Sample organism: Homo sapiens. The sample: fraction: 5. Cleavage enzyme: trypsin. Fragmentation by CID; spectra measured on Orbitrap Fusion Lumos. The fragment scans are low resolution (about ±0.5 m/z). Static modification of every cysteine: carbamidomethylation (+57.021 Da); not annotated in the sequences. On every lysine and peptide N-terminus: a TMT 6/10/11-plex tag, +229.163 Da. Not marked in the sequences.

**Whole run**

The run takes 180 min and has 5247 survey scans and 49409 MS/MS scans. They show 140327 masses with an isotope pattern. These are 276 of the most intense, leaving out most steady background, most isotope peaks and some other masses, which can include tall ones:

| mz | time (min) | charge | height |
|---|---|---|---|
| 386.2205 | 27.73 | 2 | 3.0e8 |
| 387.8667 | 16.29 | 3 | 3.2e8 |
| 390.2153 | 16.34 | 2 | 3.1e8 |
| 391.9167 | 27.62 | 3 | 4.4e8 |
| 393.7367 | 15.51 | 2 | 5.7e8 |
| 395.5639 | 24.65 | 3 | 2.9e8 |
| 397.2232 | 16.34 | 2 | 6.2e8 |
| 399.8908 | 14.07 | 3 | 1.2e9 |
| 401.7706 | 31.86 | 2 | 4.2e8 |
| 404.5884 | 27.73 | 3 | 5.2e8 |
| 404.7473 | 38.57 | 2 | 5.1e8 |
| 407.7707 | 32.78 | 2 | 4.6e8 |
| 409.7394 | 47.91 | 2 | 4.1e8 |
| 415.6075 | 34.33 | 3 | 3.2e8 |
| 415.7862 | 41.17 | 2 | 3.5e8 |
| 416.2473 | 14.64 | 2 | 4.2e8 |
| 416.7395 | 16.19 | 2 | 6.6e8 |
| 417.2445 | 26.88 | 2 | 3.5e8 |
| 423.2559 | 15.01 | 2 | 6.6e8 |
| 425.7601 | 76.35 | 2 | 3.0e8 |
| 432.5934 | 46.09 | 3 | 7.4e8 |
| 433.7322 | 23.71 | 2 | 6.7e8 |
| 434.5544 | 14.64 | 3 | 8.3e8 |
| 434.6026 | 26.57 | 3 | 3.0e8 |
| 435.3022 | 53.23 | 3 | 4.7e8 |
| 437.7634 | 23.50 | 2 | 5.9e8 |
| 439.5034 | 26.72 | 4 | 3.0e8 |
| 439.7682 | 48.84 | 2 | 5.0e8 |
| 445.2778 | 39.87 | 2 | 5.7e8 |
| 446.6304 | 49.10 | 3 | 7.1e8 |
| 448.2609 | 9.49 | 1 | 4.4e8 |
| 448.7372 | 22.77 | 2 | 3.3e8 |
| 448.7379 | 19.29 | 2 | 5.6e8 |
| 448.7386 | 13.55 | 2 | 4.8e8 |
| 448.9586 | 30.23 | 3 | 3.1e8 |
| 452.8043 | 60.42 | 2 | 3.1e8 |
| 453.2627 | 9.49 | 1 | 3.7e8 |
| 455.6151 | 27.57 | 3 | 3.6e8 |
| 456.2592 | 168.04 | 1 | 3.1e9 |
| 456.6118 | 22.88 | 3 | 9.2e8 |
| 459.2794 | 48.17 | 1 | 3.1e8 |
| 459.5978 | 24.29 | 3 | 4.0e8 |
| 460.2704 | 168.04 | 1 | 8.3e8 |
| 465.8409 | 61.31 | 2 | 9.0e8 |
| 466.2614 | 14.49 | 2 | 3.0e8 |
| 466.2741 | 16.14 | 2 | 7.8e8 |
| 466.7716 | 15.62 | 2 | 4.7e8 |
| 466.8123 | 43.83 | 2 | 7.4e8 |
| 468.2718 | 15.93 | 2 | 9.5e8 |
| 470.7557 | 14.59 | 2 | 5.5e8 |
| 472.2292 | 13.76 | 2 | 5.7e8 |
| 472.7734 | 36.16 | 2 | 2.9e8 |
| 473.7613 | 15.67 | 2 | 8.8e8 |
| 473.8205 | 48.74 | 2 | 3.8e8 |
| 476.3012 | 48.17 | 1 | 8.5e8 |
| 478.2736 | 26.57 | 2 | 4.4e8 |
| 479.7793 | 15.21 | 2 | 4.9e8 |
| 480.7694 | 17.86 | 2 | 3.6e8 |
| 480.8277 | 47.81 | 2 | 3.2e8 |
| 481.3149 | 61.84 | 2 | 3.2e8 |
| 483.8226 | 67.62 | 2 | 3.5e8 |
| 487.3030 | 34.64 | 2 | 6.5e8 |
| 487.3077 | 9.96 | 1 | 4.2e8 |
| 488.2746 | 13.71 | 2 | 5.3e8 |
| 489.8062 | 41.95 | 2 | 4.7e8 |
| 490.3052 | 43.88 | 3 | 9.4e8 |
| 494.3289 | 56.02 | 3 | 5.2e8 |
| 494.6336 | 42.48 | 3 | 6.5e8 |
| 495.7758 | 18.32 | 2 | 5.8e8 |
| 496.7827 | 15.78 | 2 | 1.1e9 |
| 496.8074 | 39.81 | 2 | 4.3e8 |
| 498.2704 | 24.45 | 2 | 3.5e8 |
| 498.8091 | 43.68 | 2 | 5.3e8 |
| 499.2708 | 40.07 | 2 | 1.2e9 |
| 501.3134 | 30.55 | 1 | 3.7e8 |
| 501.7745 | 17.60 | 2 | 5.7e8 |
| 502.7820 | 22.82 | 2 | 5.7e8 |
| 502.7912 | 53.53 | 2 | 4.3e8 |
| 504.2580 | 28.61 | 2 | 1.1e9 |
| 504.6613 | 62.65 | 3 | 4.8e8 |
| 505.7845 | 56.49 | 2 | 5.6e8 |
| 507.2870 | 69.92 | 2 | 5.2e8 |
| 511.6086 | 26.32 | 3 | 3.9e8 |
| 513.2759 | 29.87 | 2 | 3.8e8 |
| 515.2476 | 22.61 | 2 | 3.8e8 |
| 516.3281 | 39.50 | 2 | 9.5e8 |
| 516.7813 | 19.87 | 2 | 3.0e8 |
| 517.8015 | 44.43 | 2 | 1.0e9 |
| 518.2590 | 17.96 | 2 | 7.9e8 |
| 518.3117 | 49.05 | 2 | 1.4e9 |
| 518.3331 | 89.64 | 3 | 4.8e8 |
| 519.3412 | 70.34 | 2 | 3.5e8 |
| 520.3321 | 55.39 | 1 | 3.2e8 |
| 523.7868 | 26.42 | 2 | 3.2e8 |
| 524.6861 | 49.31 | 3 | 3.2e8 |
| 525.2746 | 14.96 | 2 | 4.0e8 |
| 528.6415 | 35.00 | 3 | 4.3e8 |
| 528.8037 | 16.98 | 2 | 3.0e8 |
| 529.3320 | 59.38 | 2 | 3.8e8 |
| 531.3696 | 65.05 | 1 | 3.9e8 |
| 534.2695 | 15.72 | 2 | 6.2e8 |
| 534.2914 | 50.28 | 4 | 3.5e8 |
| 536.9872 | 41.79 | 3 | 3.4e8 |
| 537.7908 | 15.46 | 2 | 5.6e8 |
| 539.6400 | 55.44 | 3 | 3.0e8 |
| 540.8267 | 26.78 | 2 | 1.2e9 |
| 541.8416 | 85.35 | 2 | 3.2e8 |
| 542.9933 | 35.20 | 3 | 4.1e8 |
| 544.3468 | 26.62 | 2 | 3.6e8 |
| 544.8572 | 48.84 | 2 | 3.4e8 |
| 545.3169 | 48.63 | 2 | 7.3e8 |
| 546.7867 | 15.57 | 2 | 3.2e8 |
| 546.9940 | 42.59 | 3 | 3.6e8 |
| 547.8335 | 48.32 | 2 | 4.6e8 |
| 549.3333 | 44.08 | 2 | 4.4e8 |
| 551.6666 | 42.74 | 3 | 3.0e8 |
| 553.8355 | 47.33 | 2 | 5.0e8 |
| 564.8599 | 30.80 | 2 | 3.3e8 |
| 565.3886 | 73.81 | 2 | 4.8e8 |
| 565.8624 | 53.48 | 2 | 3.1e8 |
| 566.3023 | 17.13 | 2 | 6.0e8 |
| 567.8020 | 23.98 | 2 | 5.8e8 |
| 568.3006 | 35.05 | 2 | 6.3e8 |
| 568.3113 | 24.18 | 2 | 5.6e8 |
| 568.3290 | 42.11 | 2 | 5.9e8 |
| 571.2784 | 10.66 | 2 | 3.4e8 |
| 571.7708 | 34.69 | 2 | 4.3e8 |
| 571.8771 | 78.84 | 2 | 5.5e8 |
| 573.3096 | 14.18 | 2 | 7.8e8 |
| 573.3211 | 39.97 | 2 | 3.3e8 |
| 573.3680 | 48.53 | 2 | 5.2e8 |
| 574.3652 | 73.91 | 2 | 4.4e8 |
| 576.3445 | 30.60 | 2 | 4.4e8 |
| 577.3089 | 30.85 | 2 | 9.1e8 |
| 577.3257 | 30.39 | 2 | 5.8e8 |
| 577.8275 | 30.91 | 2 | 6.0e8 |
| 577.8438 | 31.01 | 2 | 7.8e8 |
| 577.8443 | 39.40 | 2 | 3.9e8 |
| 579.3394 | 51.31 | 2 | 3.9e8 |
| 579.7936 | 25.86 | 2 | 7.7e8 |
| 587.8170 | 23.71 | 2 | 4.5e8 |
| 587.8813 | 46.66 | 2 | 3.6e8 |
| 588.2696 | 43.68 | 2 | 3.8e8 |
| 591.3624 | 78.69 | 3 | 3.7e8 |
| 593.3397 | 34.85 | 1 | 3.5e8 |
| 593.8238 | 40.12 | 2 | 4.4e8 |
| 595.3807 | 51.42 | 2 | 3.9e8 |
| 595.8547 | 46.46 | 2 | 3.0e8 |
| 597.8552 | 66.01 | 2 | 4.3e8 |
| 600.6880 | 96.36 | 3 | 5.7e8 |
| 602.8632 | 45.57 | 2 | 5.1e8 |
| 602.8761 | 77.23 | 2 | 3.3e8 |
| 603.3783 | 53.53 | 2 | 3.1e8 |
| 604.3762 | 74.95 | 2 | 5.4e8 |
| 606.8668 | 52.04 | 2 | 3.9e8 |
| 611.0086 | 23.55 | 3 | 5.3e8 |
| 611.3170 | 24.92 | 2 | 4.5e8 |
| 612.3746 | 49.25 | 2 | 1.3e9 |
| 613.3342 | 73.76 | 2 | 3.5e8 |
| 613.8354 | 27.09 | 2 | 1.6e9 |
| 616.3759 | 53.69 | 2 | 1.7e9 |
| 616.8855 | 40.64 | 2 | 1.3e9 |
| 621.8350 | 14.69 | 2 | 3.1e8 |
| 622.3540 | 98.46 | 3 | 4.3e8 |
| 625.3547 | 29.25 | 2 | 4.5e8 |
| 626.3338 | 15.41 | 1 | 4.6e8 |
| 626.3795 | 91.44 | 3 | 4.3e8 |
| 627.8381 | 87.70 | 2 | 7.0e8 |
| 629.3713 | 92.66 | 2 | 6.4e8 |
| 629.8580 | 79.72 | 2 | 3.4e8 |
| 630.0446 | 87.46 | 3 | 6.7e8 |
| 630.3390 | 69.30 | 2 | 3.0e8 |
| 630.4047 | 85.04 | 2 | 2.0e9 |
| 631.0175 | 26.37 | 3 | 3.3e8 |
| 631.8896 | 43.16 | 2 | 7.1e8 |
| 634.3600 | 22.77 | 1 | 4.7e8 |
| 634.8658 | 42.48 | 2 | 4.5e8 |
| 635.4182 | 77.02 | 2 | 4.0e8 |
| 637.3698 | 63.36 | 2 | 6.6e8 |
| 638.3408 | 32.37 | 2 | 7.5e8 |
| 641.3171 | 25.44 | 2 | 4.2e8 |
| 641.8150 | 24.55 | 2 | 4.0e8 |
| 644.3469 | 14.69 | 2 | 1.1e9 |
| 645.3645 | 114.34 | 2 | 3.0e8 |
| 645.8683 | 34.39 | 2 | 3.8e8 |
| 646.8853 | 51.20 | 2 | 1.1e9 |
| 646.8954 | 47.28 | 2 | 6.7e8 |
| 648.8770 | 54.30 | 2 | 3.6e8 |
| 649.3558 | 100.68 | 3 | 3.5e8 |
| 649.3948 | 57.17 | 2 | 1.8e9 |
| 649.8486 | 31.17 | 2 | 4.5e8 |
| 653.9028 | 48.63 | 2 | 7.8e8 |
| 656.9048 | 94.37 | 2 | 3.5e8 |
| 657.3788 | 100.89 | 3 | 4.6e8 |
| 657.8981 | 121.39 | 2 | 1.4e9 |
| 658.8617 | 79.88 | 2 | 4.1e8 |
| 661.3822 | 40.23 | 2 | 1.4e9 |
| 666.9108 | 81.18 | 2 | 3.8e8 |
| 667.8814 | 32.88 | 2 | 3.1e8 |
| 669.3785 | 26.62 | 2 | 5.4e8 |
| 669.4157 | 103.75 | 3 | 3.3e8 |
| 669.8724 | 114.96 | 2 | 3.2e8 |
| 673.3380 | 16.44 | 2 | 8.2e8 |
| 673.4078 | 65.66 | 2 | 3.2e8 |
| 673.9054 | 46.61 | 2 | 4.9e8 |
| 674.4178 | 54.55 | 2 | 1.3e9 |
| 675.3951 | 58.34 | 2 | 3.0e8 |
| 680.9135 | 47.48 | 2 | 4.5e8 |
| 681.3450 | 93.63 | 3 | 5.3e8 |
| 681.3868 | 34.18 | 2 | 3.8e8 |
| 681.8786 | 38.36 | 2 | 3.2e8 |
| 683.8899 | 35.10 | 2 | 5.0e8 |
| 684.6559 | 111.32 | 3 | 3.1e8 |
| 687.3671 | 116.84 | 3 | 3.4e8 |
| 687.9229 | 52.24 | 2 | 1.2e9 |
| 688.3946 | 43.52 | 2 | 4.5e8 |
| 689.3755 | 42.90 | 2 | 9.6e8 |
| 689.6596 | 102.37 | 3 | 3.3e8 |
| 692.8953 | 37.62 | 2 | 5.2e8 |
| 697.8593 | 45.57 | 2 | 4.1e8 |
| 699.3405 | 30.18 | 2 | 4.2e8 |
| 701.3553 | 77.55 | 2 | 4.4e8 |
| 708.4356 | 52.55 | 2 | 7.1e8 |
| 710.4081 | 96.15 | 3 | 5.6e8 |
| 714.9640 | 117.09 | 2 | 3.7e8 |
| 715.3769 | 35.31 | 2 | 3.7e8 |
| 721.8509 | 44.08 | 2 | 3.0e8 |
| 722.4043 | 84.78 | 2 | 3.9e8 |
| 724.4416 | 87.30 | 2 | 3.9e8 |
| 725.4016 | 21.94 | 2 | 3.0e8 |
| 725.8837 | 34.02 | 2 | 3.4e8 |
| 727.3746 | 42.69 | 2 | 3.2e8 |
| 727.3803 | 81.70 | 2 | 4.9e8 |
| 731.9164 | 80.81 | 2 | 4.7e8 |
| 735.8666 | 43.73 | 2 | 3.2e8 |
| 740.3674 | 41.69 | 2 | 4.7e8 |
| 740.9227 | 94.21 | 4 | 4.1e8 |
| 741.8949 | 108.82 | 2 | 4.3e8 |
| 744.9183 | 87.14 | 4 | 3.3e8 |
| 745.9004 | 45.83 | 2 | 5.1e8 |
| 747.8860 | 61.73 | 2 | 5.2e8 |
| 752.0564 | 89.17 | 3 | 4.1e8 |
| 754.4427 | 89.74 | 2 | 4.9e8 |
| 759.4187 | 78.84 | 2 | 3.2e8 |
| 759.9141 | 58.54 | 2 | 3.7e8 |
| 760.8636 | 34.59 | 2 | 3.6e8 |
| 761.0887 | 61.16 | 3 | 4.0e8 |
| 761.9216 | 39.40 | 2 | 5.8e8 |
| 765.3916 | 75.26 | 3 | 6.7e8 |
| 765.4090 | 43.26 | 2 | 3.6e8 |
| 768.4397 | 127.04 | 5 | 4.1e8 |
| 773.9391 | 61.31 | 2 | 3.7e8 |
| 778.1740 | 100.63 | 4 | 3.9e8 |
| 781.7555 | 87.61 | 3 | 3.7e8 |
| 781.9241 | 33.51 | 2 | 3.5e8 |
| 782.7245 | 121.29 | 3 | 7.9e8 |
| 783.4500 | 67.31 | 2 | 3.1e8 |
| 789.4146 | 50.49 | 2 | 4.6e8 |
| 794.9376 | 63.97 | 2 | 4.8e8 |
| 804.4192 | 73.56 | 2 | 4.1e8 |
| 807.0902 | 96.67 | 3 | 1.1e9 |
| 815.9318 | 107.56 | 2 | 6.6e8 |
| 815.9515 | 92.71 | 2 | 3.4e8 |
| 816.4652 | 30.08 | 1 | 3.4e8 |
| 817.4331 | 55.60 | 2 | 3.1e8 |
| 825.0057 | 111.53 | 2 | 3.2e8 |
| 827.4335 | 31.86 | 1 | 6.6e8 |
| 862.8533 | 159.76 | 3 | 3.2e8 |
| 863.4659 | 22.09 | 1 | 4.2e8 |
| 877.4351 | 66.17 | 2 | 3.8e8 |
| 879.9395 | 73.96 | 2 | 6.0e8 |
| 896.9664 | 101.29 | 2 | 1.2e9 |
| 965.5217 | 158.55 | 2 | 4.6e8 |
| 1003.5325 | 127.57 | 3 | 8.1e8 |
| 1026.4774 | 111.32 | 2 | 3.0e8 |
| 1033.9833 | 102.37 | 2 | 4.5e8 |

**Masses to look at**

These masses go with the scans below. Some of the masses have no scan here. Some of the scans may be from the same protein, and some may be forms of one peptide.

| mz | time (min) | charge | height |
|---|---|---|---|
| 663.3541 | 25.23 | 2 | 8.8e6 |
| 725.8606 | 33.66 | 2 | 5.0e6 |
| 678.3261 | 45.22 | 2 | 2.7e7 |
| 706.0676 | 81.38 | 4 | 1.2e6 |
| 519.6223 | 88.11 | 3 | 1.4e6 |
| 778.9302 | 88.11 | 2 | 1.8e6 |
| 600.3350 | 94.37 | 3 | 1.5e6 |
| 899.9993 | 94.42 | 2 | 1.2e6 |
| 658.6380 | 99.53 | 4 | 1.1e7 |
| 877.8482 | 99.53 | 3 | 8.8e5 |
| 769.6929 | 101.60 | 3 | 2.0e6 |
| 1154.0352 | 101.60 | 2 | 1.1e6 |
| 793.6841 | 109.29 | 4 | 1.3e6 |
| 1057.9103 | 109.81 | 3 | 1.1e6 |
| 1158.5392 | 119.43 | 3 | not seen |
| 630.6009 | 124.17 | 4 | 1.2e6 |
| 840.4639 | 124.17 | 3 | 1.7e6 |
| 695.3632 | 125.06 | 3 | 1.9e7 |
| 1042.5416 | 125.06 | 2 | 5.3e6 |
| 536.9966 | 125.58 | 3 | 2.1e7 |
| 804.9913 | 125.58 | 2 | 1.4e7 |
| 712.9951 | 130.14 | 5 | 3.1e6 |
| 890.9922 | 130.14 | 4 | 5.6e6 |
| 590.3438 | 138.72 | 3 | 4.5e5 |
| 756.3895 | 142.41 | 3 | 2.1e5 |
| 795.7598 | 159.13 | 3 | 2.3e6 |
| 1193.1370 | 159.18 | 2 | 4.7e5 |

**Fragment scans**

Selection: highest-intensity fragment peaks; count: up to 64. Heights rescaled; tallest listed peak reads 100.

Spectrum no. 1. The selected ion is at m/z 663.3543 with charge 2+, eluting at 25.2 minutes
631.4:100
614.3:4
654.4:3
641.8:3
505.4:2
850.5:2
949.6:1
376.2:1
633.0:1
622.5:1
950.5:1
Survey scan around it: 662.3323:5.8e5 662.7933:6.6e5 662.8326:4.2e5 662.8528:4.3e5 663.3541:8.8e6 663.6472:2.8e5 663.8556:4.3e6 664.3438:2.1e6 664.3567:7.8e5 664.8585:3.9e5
Likeliest peptide: M[Oxidation]VSEEEK, very likely
Source protein: Coiled-coil domain-containing protein 43 (CCDC43, Q96MW1)
Assignments: 505.4 y2+; 654.4 precursor-H2O++; 950.5 b6+

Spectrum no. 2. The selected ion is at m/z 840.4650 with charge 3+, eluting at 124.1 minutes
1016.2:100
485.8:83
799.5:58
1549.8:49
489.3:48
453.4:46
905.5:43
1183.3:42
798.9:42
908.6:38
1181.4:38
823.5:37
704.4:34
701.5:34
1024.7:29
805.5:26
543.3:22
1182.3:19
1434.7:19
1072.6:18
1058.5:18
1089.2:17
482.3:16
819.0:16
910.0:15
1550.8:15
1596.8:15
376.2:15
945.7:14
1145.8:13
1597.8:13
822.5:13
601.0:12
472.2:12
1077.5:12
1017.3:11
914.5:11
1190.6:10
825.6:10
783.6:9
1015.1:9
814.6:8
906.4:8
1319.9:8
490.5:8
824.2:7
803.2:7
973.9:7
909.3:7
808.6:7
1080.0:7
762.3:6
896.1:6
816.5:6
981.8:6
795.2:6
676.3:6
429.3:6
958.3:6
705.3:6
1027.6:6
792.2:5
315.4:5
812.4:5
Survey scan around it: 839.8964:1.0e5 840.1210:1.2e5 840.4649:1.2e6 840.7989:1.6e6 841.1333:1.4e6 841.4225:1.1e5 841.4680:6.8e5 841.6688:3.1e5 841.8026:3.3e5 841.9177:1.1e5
Likeliest peptide: LETMPLYLEDDIRPDIK, near certain
Source protein: Stearoyl-CoA desaturase (SCD, O00767)
Assignments: 315.4 a1+; 376.2 y1+; 429.3 y5++; 472.2 b2+; 485.8 y6++; 489.3 y2+; 490.5 y2+ isotope; 543.3 y7++; 601.0 y8++; 676.3 a4+; 701.5 y4+; 704.4 b4+; 705.3 b4+ isotope; 908.6 y13++; 910.0 b13++; 914.5 b6+; 973.9 y14++; 1016.2 b15++; 1024.7 y15++; 1072.6 b16++; 1077.5 b7+; 1080.0 y16-H2O++; 1089.2 y16++; 1190.6 b8+; 1434.7 b10+; 1549.8 b11+; 1550.8 b11+ isotope

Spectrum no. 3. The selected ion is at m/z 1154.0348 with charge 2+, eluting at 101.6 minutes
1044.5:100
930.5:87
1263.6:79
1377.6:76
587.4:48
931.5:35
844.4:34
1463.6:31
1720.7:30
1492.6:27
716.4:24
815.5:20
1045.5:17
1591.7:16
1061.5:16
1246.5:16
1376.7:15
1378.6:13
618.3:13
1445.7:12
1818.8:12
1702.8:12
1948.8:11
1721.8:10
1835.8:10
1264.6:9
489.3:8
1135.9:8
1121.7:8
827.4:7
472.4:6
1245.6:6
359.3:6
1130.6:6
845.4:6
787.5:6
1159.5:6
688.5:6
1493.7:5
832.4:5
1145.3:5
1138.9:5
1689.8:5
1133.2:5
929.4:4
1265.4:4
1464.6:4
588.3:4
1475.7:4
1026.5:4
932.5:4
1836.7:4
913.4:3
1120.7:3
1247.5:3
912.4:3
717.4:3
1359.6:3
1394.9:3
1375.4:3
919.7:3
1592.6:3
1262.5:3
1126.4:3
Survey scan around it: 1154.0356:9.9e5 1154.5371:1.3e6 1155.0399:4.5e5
Likeliest peptide: ELDEVDMSDLSPEEQWR, near certain
Source protein: E3 ubiquitin ligase RNF121 (RNF121, Q9H920)
Assignments: 359.3 b1+; 472.4 b2+; 489.3 y3+; 587.4 b3+; 588.3 b3+ isotope; 618.3 y4+; 688.5 a4+; 716.4 b4+; 717.4 b4+ isotope; 815.5 b5+; 827.4 y6-NH3+; 844.4 y6+; 845.4 y6+ isotope; 912.4 b6-H2O+; 930.5 b6+; 931.5 y7+; 932.5 y7+ isotope; 1026.5 y8-H2O+; 1044.5 y8+; 1045.5 y8+ isotope; 1061.5 b7+; 1130.6 b8-H2O+; 1159.5 y9+; 1245.6 b9-H2O+; 1246.5 y10+; 1247.5 y10+ isotope; 1263.6 b9+; 1264.6 b9+ isotope; 1359.6 y11-H2O+; 1376.7 b10+; 1377.6 y11+; 1378.6 y11+ isotope; 1445.7 b11-H2O+; 1463.6 b11+; 1464.6 b11+ isotope; 1475.7 y12-NH3+; 1492.6 y12+; 1493.7 y12+ isotope; 1591.7 y13+; 1592.6 y13+ isotope; 1689.8 b13+; 1702.8 y14-H2O+; 1720.7 y14+; 1721.8 y14+ isotope; 1818.8 b14+; 1835.8 y15+; 1836.7 y15+ isotope; 1948.8 y16+

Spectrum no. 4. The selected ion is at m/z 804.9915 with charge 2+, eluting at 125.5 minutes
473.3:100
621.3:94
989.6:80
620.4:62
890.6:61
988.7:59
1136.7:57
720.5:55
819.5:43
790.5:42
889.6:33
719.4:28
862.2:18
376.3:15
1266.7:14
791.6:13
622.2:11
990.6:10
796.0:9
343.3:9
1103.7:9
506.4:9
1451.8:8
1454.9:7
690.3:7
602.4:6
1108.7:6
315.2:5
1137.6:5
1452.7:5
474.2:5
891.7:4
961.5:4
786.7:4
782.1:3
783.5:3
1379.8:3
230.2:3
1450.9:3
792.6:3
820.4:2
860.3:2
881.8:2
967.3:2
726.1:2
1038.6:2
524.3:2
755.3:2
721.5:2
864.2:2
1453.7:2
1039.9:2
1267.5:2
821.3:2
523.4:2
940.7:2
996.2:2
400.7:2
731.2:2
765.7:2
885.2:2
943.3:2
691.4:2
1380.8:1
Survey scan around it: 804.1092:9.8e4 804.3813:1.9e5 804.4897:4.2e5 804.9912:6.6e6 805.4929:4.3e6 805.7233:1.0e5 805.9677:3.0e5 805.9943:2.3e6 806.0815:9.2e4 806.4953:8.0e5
Likeliest peptide: LYDVVAVFPK, near certain
Source protein: Ribonuclease P protein subunit p30 (RPP30, P78346)
Assignments: 315.2 a1+; 343.3 b1+; 376.3 y1+; 473.3 y2+; 474.2 y2+ isotope; 506.4 b2+; 602.4 y3-H2O+; 620.4 y3+; 621.3 b3+; 622.2 b3+ isotope; 719.4 y4+; 720.5 b4+; 721.5 b4+ isotope; 790.5 y5+; 791.6 y5+ isotope; 796.0 precursor-H2O++; 819.5 b5+; 820.4 b5+ isotope; 889.6 y6+; 890.6 b6+; 891.7 b6+ isotope; 961.5 a7+; 988.7 y7+; 989.6 b7+; 990.6 b7+ isotope; 1103.7 y8+; 1108.7 a8+; 1136.7 b8+; 1137.6 b8+ isotope; 1266.7 y9+; 1267.5 y9+ isotope

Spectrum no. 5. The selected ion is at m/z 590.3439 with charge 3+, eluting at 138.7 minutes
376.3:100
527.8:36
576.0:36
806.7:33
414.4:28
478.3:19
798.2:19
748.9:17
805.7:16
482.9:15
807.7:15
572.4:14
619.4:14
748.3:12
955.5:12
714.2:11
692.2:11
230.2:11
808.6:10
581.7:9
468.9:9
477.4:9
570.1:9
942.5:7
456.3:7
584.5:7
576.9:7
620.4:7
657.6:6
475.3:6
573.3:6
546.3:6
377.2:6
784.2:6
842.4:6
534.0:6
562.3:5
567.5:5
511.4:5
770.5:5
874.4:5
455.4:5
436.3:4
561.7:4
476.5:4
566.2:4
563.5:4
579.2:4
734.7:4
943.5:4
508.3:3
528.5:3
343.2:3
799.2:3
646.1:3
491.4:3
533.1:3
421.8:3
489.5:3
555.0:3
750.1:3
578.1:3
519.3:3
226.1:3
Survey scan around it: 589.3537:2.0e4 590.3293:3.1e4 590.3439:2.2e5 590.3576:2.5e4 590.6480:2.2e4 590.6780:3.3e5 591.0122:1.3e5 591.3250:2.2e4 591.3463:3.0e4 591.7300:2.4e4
Likeliest peptide: LLYPPETGLFLVR with a sodium ion in place of a proton (+21.982 Da); the site is not settled, very likely
Source protein: Tyrosine-protein kinase CSK (CSK, P41240)
Assignments: 343.2 b1+; 456.3 b2+; 482.9 b6++; 527.8 y9++; 576.0 y10++; 619.4 b3+; 620.4 b3+ isotope; 657.6 y11++; 692.2 b10++; 714.2 y12++; 748.3 b11++; 798.2 b12++; 805.7 y7+

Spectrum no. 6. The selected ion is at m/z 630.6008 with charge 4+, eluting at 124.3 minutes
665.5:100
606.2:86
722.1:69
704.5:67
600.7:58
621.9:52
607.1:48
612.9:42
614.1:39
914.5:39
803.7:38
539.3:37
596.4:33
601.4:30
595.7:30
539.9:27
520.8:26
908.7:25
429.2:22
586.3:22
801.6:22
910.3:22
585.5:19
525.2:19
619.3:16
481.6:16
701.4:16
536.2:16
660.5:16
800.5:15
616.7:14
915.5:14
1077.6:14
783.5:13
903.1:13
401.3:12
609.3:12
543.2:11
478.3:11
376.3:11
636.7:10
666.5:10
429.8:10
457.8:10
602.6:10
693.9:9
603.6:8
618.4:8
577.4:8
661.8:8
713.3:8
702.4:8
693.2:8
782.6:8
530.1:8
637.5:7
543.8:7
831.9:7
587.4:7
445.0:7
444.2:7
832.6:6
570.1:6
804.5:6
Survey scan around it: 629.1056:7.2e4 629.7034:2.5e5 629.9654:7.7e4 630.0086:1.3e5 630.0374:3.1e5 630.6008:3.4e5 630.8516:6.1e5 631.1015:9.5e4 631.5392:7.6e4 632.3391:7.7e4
Same neutral mass as scan 2, at another charge and at about the same time. Shared peaks include that scan's b4+, b6+, b7+, b13++, y1+, y4+ and y13++.
Likeliest peptide: LETMPLYLEDDIRPDIK, near certain
Source protein: Stearoyl-CoA desaturase (SCD, O00767)
Assignments: 376.3 y1+; 401.3 y8+++ or b5++; 536.2 y11+++; 606.2 y13+++; 660.5 b9++; 665.5 y9++; 701.4 y4+; 702.4 y4+ isotope; 704.5 b4+; 722.1 y10++; 783.5 b5-H2O+; 801.6 b5+; 803.7 y11++; 831.9 b12++; 908.7 y13++; 910.3 b13++; 914.5 b6+; 915.5 b6+ isotope; 1077.6 b7+

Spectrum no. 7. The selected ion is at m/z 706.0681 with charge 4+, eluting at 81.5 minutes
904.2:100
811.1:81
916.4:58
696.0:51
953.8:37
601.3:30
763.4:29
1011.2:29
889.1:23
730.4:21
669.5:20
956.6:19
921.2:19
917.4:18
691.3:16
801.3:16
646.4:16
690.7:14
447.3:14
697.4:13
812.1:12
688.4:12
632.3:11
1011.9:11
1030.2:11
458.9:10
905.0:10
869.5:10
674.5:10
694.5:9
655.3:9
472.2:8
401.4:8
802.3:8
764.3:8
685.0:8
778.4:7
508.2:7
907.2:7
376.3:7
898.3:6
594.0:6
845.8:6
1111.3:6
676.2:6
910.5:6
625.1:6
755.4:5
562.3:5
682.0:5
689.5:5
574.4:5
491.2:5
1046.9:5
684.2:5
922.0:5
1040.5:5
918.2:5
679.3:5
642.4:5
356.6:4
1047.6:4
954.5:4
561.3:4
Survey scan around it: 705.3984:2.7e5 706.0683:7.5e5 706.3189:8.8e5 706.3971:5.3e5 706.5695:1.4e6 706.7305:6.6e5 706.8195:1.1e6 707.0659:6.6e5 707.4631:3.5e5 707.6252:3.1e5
Likeliest peptide: ESDAMFAAERAPDWVDAEECHR, near certain
Source protein: Hepatocyte growth factor-regulated tyrosine kinase substrate (HGS, O14964)
Assignments: 458.9 y7++; 472.2 y3+; 561.3 b3+; 601.3 y4+; 632.3 b4+; 669.5 b10++; 696.0 b11-H2O++; 730.4 y5+; 763.4 b5+; 764.3 b5+ isotope; 801.3 y6+; 802.3 y6+ isotope; 811.1 b13++; 898.3 y7-H2O+; 904.2 b14++; 910.5 b6+; 916.4 y7+; 917.4 y7+ isotope; 921.2 y15++; 953.8 b15++; 956.6 y16++; 1011.2 b16++; 1030.2 y17++

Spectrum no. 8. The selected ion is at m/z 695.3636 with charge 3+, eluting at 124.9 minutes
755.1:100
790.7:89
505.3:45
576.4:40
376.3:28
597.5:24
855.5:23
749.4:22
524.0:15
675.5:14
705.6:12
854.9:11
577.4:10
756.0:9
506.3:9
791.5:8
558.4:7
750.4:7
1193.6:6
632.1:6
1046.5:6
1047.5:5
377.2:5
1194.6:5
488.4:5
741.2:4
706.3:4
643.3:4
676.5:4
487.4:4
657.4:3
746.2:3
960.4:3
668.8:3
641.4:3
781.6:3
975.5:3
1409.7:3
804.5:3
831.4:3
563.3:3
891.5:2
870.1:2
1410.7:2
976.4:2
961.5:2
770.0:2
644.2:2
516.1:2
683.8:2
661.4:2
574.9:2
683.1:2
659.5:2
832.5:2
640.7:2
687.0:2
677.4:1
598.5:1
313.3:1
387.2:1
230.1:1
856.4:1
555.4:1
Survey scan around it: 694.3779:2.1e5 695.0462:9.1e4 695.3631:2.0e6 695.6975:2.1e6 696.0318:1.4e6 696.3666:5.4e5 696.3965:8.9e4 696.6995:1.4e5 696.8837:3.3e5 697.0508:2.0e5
Likeliest peptide: EGFWPEAFSEVAEK, near certain
Source protein: Probable RNA-binding protein EIF1AD (EIF1AD, Q8N9N8)
Assignments: 376.3 y1+; 377.2 y1+ isotope; 487.4 y2-H2O+; 505.3 y2+; 506.3 y2+ isotope; 524.0 b7++; 558.4 y3-H2O+; 563.3 b3+; 576.4 y3+; 577.4 y3+ isotope; 597.5 b8++; 657.4 y4-H2O+; 675.5 y4+; 676.5 y4+ isotope; 705.6 b10++; 749.4 b4+; 750.4 b4+ isotope; 755.1 b11++; 790.7 b12++; 804.5 y5+; 854.9 b13++; 891.5 y6+; 975.5 b6+; 976.4 b6+ isotope; 1046.5 b7+; 1193.6 b8+; 1194.6 b8+ isotope; 1409.7 b10+; 1410.7 b10+ isotope

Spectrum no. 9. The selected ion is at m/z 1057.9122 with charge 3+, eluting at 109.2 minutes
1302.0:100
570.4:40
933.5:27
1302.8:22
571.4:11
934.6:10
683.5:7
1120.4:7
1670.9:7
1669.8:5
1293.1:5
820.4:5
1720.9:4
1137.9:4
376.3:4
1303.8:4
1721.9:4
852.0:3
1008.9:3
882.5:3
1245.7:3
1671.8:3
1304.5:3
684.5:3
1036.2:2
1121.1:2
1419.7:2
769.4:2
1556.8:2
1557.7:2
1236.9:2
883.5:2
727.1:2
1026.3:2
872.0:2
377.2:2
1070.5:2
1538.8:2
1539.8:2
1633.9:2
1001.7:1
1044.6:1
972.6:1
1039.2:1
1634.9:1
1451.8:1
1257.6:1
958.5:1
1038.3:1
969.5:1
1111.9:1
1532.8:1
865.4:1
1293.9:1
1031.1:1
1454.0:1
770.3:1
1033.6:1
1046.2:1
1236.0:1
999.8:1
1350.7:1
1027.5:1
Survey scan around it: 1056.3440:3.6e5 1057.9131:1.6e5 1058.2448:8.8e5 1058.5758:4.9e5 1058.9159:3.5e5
Likeliest peptide: ATSTTELPPEYLTSPLSQQSQLPPK, near certain
Source protein: Hepatocyte growth factor-regulated tyrosine kinase substrate (HGS, O14964)
Assignments: 376.3 y1+; 570.4 y3+; 571.4 y3+ isotope; 683.5 y4+; 684.5 y4+ isotope; 820.4 b6+; 852.0 b14-H2O++; 933.5 b7+; 934.6 b7+ isotope; 1120.4 y18++; 1302.0 b22++; 1419.7 b11+; 1532.8 b12+; 1633.9 b13+; 1634.9 b13+ isotope; 1720.9 b14+; 1721.9 b14+ isotope

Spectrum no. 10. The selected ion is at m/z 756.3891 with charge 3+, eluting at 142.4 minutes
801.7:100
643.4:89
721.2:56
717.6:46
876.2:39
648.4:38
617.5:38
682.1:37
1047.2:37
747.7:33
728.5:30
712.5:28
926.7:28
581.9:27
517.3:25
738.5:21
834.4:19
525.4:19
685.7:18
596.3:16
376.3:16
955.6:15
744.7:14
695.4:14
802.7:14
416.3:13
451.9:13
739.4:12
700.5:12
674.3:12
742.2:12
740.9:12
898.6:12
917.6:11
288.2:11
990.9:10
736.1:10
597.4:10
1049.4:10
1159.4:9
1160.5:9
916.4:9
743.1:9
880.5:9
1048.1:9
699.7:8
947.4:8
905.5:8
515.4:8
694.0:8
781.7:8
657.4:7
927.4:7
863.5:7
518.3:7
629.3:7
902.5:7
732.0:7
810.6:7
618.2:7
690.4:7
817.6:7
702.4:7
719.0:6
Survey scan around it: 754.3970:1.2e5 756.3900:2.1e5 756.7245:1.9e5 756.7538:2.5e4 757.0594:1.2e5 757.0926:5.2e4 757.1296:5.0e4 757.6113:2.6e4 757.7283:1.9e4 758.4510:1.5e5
Likeliest peptide: N[Deamidated]DATAQAFLAEASVMTQLR, toss-up; else NDATAQ[Deamidated]AFLAEASVMTQLR, long shot
Source protein: Tyrosine-protein kinase CSK (CSK, P41240)
Assignments (best match): 288.2 y2+; 416.3 y3+; 517.3 y4+; 518.3 y4+ isotope; 581.9 b9++; 617.5 b10++; 648.4 y5+; 682.1 b11++; 717.6 b12++; 719.0 y13++; 747.7 y6+; 801.7 b14-H2O++; 810.6 b14++; 817.6 y7-NH3+; 834.4 y7+; 876.2 b15++; 902.5 b7+; 905.5 y8+; 917.6 b16-H2O++; 926.7 b16++; 990.9 b17++; 1047.2 b18++; 1049.4 b8+

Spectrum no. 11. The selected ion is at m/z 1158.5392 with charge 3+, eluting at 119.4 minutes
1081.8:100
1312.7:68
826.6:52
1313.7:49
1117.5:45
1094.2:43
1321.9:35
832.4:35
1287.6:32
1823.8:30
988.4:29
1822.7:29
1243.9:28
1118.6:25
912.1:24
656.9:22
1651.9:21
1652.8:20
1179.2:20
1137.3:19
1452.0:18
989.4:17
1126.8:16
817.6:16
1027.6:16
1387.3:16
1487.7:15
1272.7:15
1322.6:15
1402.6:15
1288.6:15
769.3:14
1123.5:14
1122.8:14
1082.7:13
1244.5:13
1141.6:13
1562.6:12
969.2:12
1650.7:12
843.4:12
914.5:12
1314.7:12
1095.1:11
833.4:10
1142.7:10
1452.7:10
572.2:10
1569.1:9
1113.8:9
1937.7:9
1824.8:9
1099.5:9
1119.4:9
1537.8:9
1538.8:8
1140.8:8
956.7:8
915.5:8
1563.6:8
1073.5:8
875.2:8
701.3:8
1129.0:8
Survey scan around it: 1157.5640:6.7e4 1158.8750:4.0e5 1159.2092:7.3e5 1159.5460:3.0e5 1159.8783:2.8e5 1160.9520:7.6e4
Likeliest peptide: ISHEFALNGNPQNPYCDGIEGVMEAYYR, near certain
Source protein: Copine-8 (CPNE8, Q86YQ8)
Assignments: 572.2 y4+; 656.9 b10++; 701.3 y5+; 826.6 b13++; 832.4 y6+; 833.4 y6+ isotope; 843.4 b5+; 875.2 b14++; 912.1 y15++; 914.5 b6+; 915.5 b6+ isotope; 956.7 b15++; 969.2 y16++; 988.4 y8+; 989.4 y8+ isotope; 1027.6 b7+ or b16-H2O++; 1081.8 y18++; 1094.2 b17++; 1099.5 y9-H2O+; 1117.5 y9+; 1118.6 y9+ isotope; 1122.8 b18++; 1141.6 b8+; 1142.7 b8+ isotope; 1179.2 b19++; 1243.9 b20++; 1287.6 y11+; 1288.6 y11+ isotope; 1312.7 b10+; 1313.7 b10+ isotope; 1321.9 b22++; 1387.3 b23++; 1402.6 y12+; 1452.0 b24++; 1537.8 b12+; 1538.8 b12+ isotope; 1562.6 y13+; 1563.6 y13+ isotope; 1569.1 b26++; 1650.7 b27++; 1651.9 b13+; 1652.8 b13+ isotope; 1822.7 y15+; 1823.8 y15+ isotope

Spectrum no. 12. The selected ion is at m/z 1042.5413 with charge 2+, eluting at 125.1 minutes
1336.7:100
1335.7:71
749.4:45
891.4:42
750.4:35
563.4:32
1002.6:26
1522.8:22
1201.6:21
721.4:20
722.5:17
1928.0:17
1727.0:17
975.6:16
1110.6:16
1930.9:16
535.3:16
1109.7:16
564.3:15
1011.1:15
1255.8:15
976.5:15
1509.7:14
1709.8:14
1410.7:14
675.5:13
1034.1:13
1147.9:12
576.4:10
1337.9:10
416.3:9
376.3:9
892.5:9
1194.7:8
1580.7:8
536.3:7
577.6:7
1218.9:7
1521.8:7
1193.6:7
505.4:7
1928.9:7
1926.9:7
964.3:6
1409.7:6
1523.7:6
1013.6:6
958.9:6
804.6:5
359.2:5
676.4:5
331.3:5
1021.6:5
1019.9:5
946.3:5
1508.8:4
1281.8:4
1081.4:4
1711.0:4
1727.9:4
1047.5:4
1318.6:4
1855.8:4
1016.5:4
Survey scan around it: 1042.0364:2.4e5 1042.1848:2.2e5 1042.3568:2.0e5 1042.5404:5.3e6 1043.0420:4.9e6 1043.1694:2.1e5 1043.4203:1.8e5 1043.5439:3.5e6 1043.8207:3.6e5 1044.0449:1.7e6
The same neutral mass as scan 8, at another charge and at about the same time. Shared peaks include that scan's b8+, b10+, y1+, y2+, y3+, y4+, y5+ and y6+.
Likeliest peptide: EGFWPEAFSEVAEK, near certain
Source protein: Probable RNA-binding protein EIF1AD (EIF1AD, Q8N9N8)
Assignments: 331.3 a1+; 359.2 b1+; 376.3 y1+; 416.3 b2+; 505.4 y2+; 535.3 a3+; 563.4 b3+; 564.3 b3+ isotope; 576.4 y3+; 675.5 y4+; 676.4 y4+ isotope; 721.4 a4+; 749.4 b4+; 804.6 y5+; 891.4 y6+; 892.5 y6+ isotope; 975.6 b6+; 1021.6 y7-NH3+; 1109.7 y8+; 1193.6 b8+; 1335.7 y10+; 1409.7 b10+; 1508.8 b11+; 1521.8 y11+

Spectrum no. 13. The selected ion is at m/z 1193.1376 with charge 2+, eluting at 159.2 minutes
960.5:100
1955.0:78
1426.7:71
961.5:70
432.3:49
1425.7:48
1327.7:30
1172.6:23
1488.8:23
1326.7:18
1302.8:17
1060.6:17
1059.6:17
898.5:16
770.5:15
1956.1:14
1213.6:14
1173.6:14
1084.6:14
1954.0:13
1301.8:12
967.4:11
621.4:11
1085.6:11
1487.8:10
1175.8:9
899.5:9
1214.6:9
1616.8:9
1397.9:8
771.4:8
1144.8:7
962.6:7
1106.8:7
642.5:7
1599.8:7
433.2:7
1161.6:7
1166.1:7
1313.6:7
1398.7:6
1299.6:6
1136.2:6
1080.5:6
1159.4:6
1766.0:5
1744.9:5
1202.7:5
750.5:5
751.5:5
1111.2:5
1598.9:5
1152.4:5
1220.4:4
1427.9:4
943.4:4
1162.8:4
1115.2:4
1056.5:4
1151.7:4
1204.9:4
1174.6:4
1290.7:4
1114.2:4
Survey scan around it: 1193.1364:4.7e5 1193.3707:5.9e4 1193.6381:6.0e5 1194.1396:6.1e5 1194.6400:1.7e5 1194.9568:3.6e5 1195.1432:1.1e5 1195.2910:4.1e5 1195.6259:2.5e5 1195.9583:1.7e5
Likeliest peptide: SDPLQQWELVPIEVFEAR, near certain
Source protein: Myotubularin-related protein 5 (SBF1, O95248)
Assignments: 432.3 b2+; 433.2 b2+ isotope; 621.4 y5+; 642.5 b4+; 750.5 y6+; 770.5 b5+; 771.4 b5+ isotope; 898.5 b6+; 899.5 b6+ isotope; 960.5 y8+; 961.5 y8+ isotope; 1056.5 a7+; 1059.6 y9+; 1084.6 b7+; 1085.6 b7+ isotope; 1172.6 y10+; 1173.6 y10+ isotope; 1213.6 b8+; 1214.6 b8+ isotope; 1301.8 y11+; 1326.7 b9+; 1397.9 a10+; 1425.7 b10+; 1487.8 y12+; 1598.9 y13-NH3+; 1954.0 y16+

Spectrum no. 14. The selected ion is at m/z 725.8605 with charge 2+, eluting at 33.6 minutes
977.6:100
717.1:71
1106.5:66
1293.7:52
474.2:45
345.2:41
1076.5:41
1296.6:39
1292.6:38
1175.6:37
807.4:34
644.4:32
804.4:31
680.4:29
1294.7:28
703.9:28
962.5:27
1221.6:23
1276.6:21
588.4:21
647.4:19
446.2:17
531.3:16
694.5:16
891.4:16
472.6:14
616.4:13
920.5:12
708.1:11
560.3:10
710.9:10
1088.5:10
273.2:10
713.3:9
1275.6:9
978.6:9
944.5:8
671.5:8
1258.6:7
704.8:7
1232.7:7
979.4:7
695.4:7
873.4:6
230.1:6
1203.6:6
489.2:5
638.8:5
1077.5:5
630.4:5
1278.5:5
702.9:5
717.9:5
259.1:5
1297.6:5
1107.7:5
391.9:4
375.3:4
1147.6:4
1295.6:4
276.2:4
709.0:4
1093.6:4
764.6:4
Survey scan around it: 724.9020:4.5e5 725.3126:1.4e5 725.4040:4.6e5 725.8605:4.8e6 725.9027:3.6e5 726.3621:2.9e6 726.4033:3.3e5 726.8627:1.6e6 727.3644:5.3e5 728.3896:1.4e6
Likeliest peptide: DEGLCSANVTR, near certain
Source protein: Tissue factor pathway inhibitor 2 (TFPI2, P48307)
Assignments: 259.1 y2-NH3+; 276.2 y2+; 345.2 b1+; 375.3 y3+; 446.2 a2+; 474.2 b2+; 531.3 b3+; 560.3 y5+; 616.4 a4+; 630.4 y6-NH3+; 644.4 b4+; 647.4 y6+; 717.1 precursor-H2O++; 804.4 b5+; 807.4 y7+; 873.4 b6-H2O+; 891.4 b6+; 920.5 y8+; 944.5 b7-H2O+; 962.5 b7+; 977.6 y9+; 978.6 y9+ isotope; 1076.5 b8+; 1077.5 b8+ isotope; 1088.5 y10-H2O+; 1106.5 y10+; 1107.7 y10+ isotope; 1147.6 a9+; 1175.6 b9+; 1258.6 b10-H2O+; 1276.6 b10+

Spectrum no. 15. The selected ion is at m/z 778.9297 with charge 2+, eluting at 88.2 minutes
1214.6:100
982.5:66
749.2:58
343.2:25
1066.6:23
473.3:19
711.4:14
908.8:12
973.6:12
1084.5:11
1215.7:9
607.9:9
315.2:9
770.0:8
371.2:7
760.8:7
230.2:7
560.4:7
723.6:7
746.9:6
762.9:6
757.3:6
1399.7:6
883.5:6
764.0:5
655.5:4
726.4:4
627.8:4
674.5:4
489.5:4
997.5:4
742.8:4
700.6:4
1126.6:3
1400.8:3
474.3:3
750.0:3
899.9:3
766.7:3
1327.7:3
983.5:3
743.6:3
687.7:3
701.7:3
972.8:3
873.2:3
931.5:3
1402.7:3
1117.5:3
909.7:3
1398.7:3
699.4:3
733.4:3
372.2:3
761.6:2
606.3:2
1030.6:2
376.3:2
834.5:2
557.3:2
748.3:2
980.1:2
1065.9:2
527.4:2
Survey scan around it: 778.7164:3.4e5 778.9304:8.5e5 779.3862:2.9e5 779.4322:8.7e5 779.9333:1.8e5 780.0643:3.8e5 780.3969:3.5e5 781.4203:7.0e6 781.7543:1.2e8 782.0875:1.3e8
Likeliest peptide: IPSFCYSPK, near certain
Source protein: Tissue factor pathway inhibitor 2 (TFPI2, P48307)
Assignments: 315.2 a1+; 343.2 b1+; 376.3 y1+; 473.3 y2+; 474.3 y2+ isotope; 527.4 b3+; 560.4 y3+; 607.9 y8++; 674.5 b4+; 723.6 y4+; 770.0 precursor-H2O++; 834.5 b5+; 883.5 y5+; 997.5 b6+; 1030.6 y6+; 1066.6 b7-H2O+; 1084.5 b7+; 1117.5 y7+; 1214.6 y8+; 1215.7 y8+ isotope

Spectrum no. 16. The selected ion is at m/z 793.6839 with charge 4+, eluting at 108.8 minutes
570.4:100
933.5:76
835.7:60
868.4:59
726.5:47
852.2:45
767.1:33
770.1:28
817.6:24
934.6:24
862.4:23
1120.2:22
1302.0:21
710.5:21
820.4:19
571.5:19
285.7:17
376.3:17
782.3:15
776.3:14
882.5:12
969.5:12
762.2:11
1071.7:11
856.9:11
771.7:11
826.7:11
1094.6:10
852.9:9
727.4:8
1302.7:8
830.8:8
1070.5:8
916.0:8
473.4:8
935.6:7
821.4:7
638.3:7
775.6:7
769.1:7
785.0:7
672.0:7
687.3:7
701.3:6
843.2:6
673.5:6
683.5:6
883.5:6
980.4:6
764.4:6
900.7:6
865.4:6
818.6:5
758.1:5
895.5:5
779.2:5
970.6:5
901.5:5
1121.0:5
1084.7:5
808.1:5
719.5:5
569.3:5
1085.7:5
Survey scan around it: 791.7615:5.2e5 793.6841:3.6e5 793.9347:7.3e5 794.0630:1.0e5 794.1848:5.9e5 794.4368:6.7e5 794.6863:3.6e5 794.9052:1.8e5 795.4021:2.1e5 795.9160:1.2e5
The same neutral mass as scan 9, at another charge and at about the same time. The peaks in common include scan 9's b7+, b22++, y1+, y3+, y4+ and y18++.
Likeliest peptide: ATSTTELPPEYLTSPLSQQSQLPPK, very likely
Source protein: Hepatocyte growth factor-regulated tyrosine kinase substrate (HGS, O14964)
Assignments: 285.7 y3++; 376.3 y1+; 473.4 y2+; 570.4 y3+; 571.5 y3+ isotope; 683.5 y4+; 710.5 b11++; 726.5 y11++; 767.1 b12++; 770.1 y12++; 817.6 b13++; 820.4 b6+ or y13++; 852.2 b14-H2O++; 933.5 b7+; 934.6 b7+ isotope; 1071.7 y17++; 1120.2 y18++; 1302.0 b22++

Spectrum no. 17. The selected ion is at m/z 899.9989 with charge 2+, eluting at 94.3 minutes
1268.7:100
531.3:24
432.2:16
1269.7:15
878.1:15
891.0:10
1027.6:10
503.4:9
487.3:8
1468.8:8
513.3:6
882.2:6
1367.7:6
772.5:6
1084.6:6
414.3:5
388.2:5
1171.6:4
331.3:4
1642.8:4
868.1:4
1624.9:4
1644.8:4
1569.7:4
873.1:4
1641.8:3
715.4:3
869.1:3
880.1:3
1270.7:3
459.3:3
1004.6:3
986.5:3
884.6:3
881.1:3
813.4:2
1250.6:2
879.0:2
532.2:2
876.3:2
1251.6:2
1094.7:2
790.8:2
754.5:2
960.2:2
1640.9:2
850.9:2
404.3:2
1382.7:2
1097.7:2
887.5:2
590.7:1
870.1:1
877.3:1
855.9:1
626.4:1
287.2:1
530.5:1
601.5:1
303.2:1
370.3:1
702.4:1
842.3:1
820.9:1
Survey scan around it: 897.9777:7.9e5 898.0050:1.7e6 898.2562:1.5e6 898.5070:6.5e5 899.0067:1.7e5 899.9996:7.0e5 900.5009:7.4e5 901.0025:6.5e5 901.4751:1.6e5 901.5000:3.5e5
Likeliest peptide: TTVPSGPPMTAILER, near certain
Source protein: Myotubularin-related protein 5 (SBF1, O95248)
Assignments: 303.2 a1+; 331.3 b1+; 404.3 a2+; 414.3 b2-H2O+; 432.2 b2+; 503.4 a3+; 531.3 b3+; 532.2 b3+ isotope; 715.4 b5+; 772.5 b6+; 891.0 precursor-H2O++; 1027.6 y9+; 1084.6 y10+; 1171.6 y11+; 1250.6 y12-H2O+; 1268.7 y12+; 1367.7 y13+; 1382.7 b12+; 1468.8 y14+; 1624.9 b14+

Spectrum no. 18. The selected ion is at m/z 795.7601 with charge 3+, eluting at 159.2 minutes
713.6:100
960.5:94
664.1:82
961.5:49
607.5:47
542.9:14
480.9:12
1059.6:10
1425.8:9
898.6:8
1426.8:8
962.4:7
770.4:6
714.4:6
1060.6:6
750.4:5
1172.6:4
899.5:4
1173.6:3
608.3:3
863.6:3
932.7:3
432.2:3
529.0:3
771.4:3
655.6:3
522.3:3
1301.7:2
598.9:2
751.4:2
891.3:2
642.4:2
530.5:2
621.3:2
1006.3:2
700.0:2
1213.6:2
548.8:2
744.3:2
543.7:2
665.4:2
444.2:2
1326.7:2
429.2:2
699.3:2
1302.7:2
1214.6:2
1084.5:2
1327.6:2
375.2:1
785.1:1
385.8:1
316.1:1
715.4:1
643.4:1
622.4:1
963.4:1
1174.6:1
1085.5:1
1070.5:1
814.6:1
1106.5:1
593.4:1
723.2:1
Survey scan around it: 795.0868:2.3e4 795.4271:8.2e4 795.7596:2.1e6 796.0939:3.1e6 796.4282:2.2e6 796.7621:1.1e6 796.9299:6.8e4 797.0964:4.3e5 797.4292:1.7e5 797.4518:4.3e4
The same neutral mass as scan 13, in a different charge state and at about the same time. The peaks in common include that scan's b9+, b10+, y5+, y6+, y8+, y9+, y10+ and y11+.
Likeliest peptide: SDPLQQWELVPIEVFEAR, near certain
Source protein: Myotubularin-related protein 5 (SBF1, O95248)
Assignments: 432.2 b2+; 480.9 y8++; 522.3 y4+; 530.5 y9++; 542.9 b7++; 607.5 b8++; 621.3 y5+; 642.4 b4+; 664.1 b9++; 713.6 b10++; 750.4 y6+; 751.4 y6+ isotope; 770.4 b5+; 771.4 b5+ isotope; 898.6 b6+; 899.5 b6+ isotope; 932.7 b14++; 960.5 y8+; 961.5 y8+ isotope; 1006.3 b15++; 1059.6 y9+; 1060.6 y9+ isotope; 1172.6 y10+; 1173.6 y10+ isotope; 1213.6 b8+; 1214.6 b8+ isotope; 1301.7 y11+; 1302.7 y11+ isotope; 1326.7 b9+; 1327.6 b9+ isotope; 1425.8 b10+; 1426.8 b10+ isotope

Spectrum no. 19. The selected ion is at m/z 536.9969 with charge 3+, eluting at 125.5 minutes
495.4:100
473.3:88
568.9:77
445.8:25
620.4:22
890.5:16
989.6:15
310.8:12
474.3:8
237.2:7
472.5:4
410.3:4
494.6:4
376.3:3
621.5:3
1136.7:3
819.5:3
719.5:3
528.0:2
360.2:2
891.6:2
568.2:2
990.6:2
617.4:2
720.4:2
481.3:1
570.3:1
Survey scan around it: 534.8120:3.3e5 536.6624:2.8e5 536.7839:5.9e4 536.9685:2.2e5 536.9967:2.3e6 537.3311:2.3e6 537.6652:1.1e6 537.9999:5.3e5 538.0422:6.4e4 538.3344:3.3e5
Same neutral mass as scan 4, in a different charge state and at about the same time. The peaks in common include that scan's b5+, b6+, b7+, b8+, y1+, y2+, y3+ and y4+.
Likeliest peptide: LYDVVAVFPK, near certain
Source protein: Ribonuclease P protein subunit p30 (RPP30, P78346)
Assignments: 237.2 y2++; 310.8 y3++; 360.2 y4++; 376.3 y1+; 410.3 b5++; 473.3 y2+; 474.3 y2+ isotope; 568.9 b8++; 620.4 y3+; 719.5 y4+; 819.5 b5+; 890.5 b6+; 891.6 b6+ isotope; 989.6 b7+; 990.6 b7+ isotope; 1136.7 b8+

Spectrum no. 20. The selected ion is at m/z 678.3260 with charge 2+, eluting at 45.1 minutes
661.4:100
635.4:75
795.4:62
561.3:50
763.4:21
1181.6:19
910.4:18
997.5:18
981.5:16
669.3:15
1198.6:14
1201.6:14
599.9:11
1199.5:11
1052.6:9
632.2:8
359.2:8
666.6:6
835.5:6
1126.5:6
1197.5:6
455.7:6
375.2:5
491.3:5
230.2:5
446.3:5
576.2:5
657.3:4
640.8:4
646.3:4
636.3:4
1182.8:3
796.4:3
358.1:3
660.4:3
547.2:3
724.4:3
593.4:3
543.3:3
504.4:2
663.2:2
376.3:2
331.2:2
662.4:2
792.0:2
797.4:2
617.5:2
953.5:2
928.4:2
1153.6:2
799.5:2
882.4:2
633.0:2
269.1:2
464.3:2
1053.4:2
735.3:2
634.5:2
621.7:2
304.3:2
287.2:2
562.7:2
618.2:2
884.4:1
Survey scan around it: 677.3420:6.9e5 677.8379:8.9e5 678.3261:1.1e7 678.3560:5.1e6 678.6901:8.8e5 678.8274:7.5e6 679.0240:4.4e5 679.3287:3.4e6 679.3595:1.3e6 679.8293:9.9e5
Compared with scan 7, the neutral mass is about 1465.61 Da lighter. The peaks in common include scan 7's b3+, b4+ and b5+.
Likeliest peptide: ESDAMFAAER, near certain
Source protein: Hepatocyte growth factor-regulated tyrosine kinase substrate (HGS, O14964)
Assignments: 331.2 a1+; 358.1 y3-NH3+; 359.2 b1+; 375.2 y3+; 455.7 y8++; 543.3 b3-H2O+; 561.3 b3+; 593.4 y5+; 632.2 b4+; 633.0 b4+ isotope; 669.3 precursor-H2O++; 724.4 y6+; 763.4 b5+; 795.4 y7+; 796.4 y7+ isotope; 910.4 y8+ or b6+; 981.5 b7+; 997.5 y9+; 1052.6 b8+; 1053.4 b8+ isotope; 1181.6 b9+

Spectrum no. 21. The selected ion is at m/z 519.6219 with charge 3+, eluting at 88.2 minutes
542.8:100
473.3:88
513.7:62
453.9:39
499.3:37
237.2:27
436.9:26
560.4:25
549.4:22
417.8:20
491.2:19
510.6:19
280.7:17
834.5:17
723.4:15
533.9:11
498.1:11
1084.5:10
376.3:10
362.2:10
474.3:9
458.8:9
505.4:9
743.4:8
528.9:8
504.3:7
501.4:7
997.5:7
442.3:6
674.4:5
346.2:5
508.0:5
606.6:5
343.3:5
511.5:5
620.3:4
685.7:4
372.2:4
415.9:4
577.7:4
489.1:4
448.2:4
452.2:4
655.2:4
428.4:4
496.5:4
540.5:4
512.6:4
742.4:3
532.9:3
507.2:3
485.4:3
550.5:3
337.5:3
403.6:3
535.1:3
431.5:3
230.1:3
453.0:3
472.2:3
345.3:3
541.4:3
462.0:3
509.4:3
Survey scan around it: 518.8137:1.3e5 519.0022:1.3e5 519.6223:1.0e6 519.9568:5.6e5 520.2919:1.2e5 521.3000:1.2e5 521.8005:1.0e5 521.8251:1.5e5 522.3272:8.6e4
The same neutral mass as scan 15, at another charge and at about the same time. The peaks in common include scan 15's b4+, b5+, b6+, b7+, y1+, y2+, y3+ and y4+.
Likeliest peptide: IPSFCYSPK, near certain
Source protein: Tissue factor pathway inhibitor 2 (TFPI2, P48307)
Assignments: 237.2 y2++; 280.7 y3++; 343.3 b1+; 362.2 y4++; 376.3 y1+; 417.8 b5++; 442.3 y5++; 473.3 y2+; 474.3 y2+ isotope; 499.3 b6++ or a3+; 513.7 precursor-H2O+++; 533.9 b7-H2O++; 542.8 b7++; 560.4 y3+; 674.4 b4+; 723.4 y4+; 834.5 b5+; 997.5 b6+; 1084.5 b7+

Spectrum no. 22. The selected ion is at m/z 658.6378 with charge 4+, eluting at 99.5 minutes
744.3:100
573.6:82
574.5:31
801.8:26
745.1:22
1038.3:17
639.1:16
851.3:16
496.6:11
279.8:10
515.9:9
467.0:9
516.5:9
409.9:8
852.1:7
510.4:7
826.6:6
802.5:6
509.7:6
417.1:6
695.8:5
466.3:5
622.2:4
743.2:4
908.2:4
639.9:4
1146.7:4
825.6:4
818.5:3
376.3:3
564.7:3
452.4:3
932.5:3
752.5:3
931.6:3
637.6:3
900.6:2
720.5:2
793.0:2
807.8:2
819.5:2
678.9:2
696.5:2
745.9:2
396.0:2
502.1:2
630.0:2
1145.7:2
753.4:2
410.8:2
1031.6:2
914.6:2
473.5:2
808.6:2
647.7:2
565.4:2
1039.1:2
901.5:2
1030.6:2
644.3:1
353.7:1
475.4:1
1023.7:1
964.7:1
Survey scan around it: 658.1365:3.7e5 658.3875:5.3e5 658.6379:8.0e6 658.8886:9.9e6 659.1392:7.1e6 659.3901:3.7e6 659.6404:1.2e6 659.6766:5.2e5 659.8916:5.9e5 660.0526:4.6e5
Likeliest peptide: RGDFLIVDPIEEGEKVK, near certain
Source protein: Probable RNA-binding protein EIF1AD (EIF1AD, Q8N9N8)
Assignments: 279.8 b3++; 376.3 y1+; 409.9 b5++; 466.3 b6++; 496.6 y9+++; 515.9 b7++; 573.6 b8++; 639.1 y7++; 744.3 y9++; 801.8 y10++; 818.5 b5+; 851.3 y11++; 900.6 b14++; 931.6 b6+; 1145.7 b8+

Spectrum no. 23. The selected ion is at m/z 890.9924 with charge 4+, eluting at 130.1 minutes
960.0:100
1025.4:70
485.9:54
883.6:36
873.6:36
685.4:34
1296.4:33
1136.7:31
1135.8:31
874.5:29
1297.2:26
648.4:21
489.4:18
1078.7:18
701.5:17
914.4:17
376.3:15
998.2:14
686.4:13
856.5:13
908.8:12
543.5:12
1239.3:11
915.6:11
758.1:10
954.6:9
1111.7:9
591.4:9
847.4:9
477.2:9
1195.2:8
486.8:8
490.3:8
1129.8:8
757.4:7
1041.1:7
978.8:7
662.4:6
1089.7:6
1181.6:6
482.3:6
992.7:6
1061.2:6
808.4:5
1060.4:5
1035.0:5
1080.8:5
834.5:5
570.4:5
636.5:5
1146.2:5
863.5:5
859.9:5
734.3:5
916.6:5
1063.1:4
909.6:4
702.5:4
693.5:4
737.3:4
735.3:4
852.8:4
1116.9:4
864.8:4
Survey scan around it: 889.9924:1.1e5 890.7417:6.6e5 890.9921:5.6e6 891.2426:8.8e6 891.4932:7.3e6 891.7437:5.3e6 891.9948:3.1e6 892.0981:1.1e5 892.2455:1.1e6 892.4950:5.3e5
Against scan 6, the neutral mass is about 1041.57 Da heavier. Recurring here: scan 6's y1+, y4+ and y13++. Moved by the same mass, divided by the ion's charge: scan 6's y11+++ to 883.6 (y18+++ here).
Likeliest peptide: VLQN[Deamidated]GGDKLETMPLYLEDDIRPDIK, very likely
Source protein: Stearoyl-CoA desaturase (SCD, O00767)
Assignments: 376.3 y1+; 485.9 y6++; 489.4 y2+; 490.3 y2+ isotope; 543.5 y7++; 570.4 b3+; 636.5 b8++; 685.4 b4+; 686.4 b4+ isotope; 701.5 y4+; 702.5 y4+ isotope; 757.4 b10++; 859.9 y12++; 873.6 b12++; 883.6 y18+++; 908.8 y13++; 914.4 b7+; 915.6 b7+ isotope; 978.8 b14++; 998.2 y22+++; 1116.9 b16++; 1136.7 y17-H2O++; 1296.4 b19++

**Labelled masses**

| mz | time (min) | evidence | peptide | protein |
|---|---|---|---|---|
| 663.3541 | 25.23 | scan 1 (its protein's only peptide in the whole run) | M[Oxidation]VSEEEK | CCDC43 (rests on one peptide) |
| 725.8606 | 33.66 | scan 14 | DEGLCSANVTR | TFPI2 |
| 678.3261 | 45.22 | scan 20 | ESDAMFAAER | HGS |
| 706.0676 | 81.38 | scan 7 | ESDAMFAAERAPDWVDAEECHR | HGS |
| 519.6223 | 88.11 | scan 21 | IPSFCYSPK | TFPI2 |
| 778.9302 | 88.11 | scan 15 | IPSFCYSPK | TFPI2 |
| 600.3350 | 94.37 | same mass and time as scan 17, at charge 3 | TTVPSGPPMTAILER | SBF1 |
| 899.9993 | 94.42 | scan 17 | TTVPSGPPMTAILER | SBF1 |
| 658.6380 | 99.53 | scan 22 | RGDFLIVDPIEEGEKVK | EIF1AD |
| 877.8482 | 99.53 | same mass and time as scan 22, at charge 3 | RGDFLIVDPIEEGEKVK | EIF1AD |
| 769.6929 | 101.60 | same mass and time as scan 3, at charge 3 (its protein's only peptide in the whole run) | ELDEVDMSDLSPEEQWR | RNF121 (rests on one peptide) |
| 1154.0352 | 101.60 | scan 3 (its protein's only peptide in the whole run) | ELDEVDMSDLSPEEQWR | RNF121 (rests on one peptide) |
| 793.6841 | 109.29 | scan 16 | ATSTTELPPEYLTSPLSQQSQLPPK | HGS |
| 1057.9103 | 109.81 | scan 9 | ATSTTELPPEYLTSPLSQQSQLPPK | HGS |
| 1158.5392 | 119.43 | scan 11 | ISHEFALNGNPQNPYCDGIEGVMEAYYR | CPNE8 |
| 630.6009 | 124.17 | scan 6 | LETMPLYLEDDIRPDIK | SCD |
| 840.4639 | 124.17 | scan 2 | LETMPLYLEDDIRPDIK | SCD |
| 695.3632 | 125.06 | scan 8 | EGFWPEAFSEVAEK | EIF1AD |
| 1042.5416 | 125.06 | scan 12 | EGFWPEAFSEVAEK | EIF1AD |
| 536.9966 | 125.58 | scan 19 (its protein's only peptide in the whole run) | LYDVVAVFPK | RPP30 (rests on one peptide) |
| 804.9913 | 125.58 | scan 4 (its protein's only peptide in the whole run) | LYDVVAVFPK | RPP30 (rests on one peptide) |
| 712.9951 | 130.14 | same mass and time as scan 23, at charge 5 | VLQN[Deamidated]GGDKLETMPLYLEDDIRPDIK | SCD |
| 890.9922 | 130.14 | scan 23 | VLQN[Deamidated]GGDKLETMPLYLEDDIRPDIK | SCD |
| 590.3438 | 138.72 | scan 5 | LLYPPETGLFLVR plus a sodium ion in place of a proton (+21.982 Da), site not determined | CSK |
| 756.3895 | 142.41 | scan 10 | N[Deamidated]DATAQAFLAEASVMTQLR (site uncertain) | CSK |
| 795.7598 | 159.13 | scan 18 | SDPLQQWELVPIEVFEAR | SBF1 |
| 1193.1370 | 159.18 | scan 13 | SDPLQQWELVPIEVFEAR | SBF1 |

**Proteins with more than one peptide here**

- Scans 2, 6 and 23: 2 peptides of Stearoyl-CoA desaturase (SCD, O00767). These scans cover residues 27-51 of its 359 residues.
- Scans 5 and 10: 2 peptides of Tyrosine-protein kinase CSK (CSK, P41240). These scans cover residues 95-107 and 226-244 of its 450 residues.
- Scans 7, 9, 16 and 20: 3 peptides of Hepatocyte growth factor-regulated tyrosine kinase substrate (HGS, O14964). These scans cover residues 147-168 and 227-251 of its 777 residues.
- Scans 8, 12 and 22: 2 peptides of Probable RNA-binding protein EIF1AD (EIF1AD, Q8N9N8). These scans cover residues 65-81 and 99-112 of its 165 residues.
- Scans 13, 17 and 18: 2 peptides of Myotubularin-related protein 5 (SBF1, O95248). These scans cover residues 538-552 and 1341-1358 of its 1868 residues.
- Scans 14, 15 and 21: 2 peptides of Tissue factor pathway inhibitor 2 (TFPI2, P48307). These scans cover residues 154-173 of its 235 residues.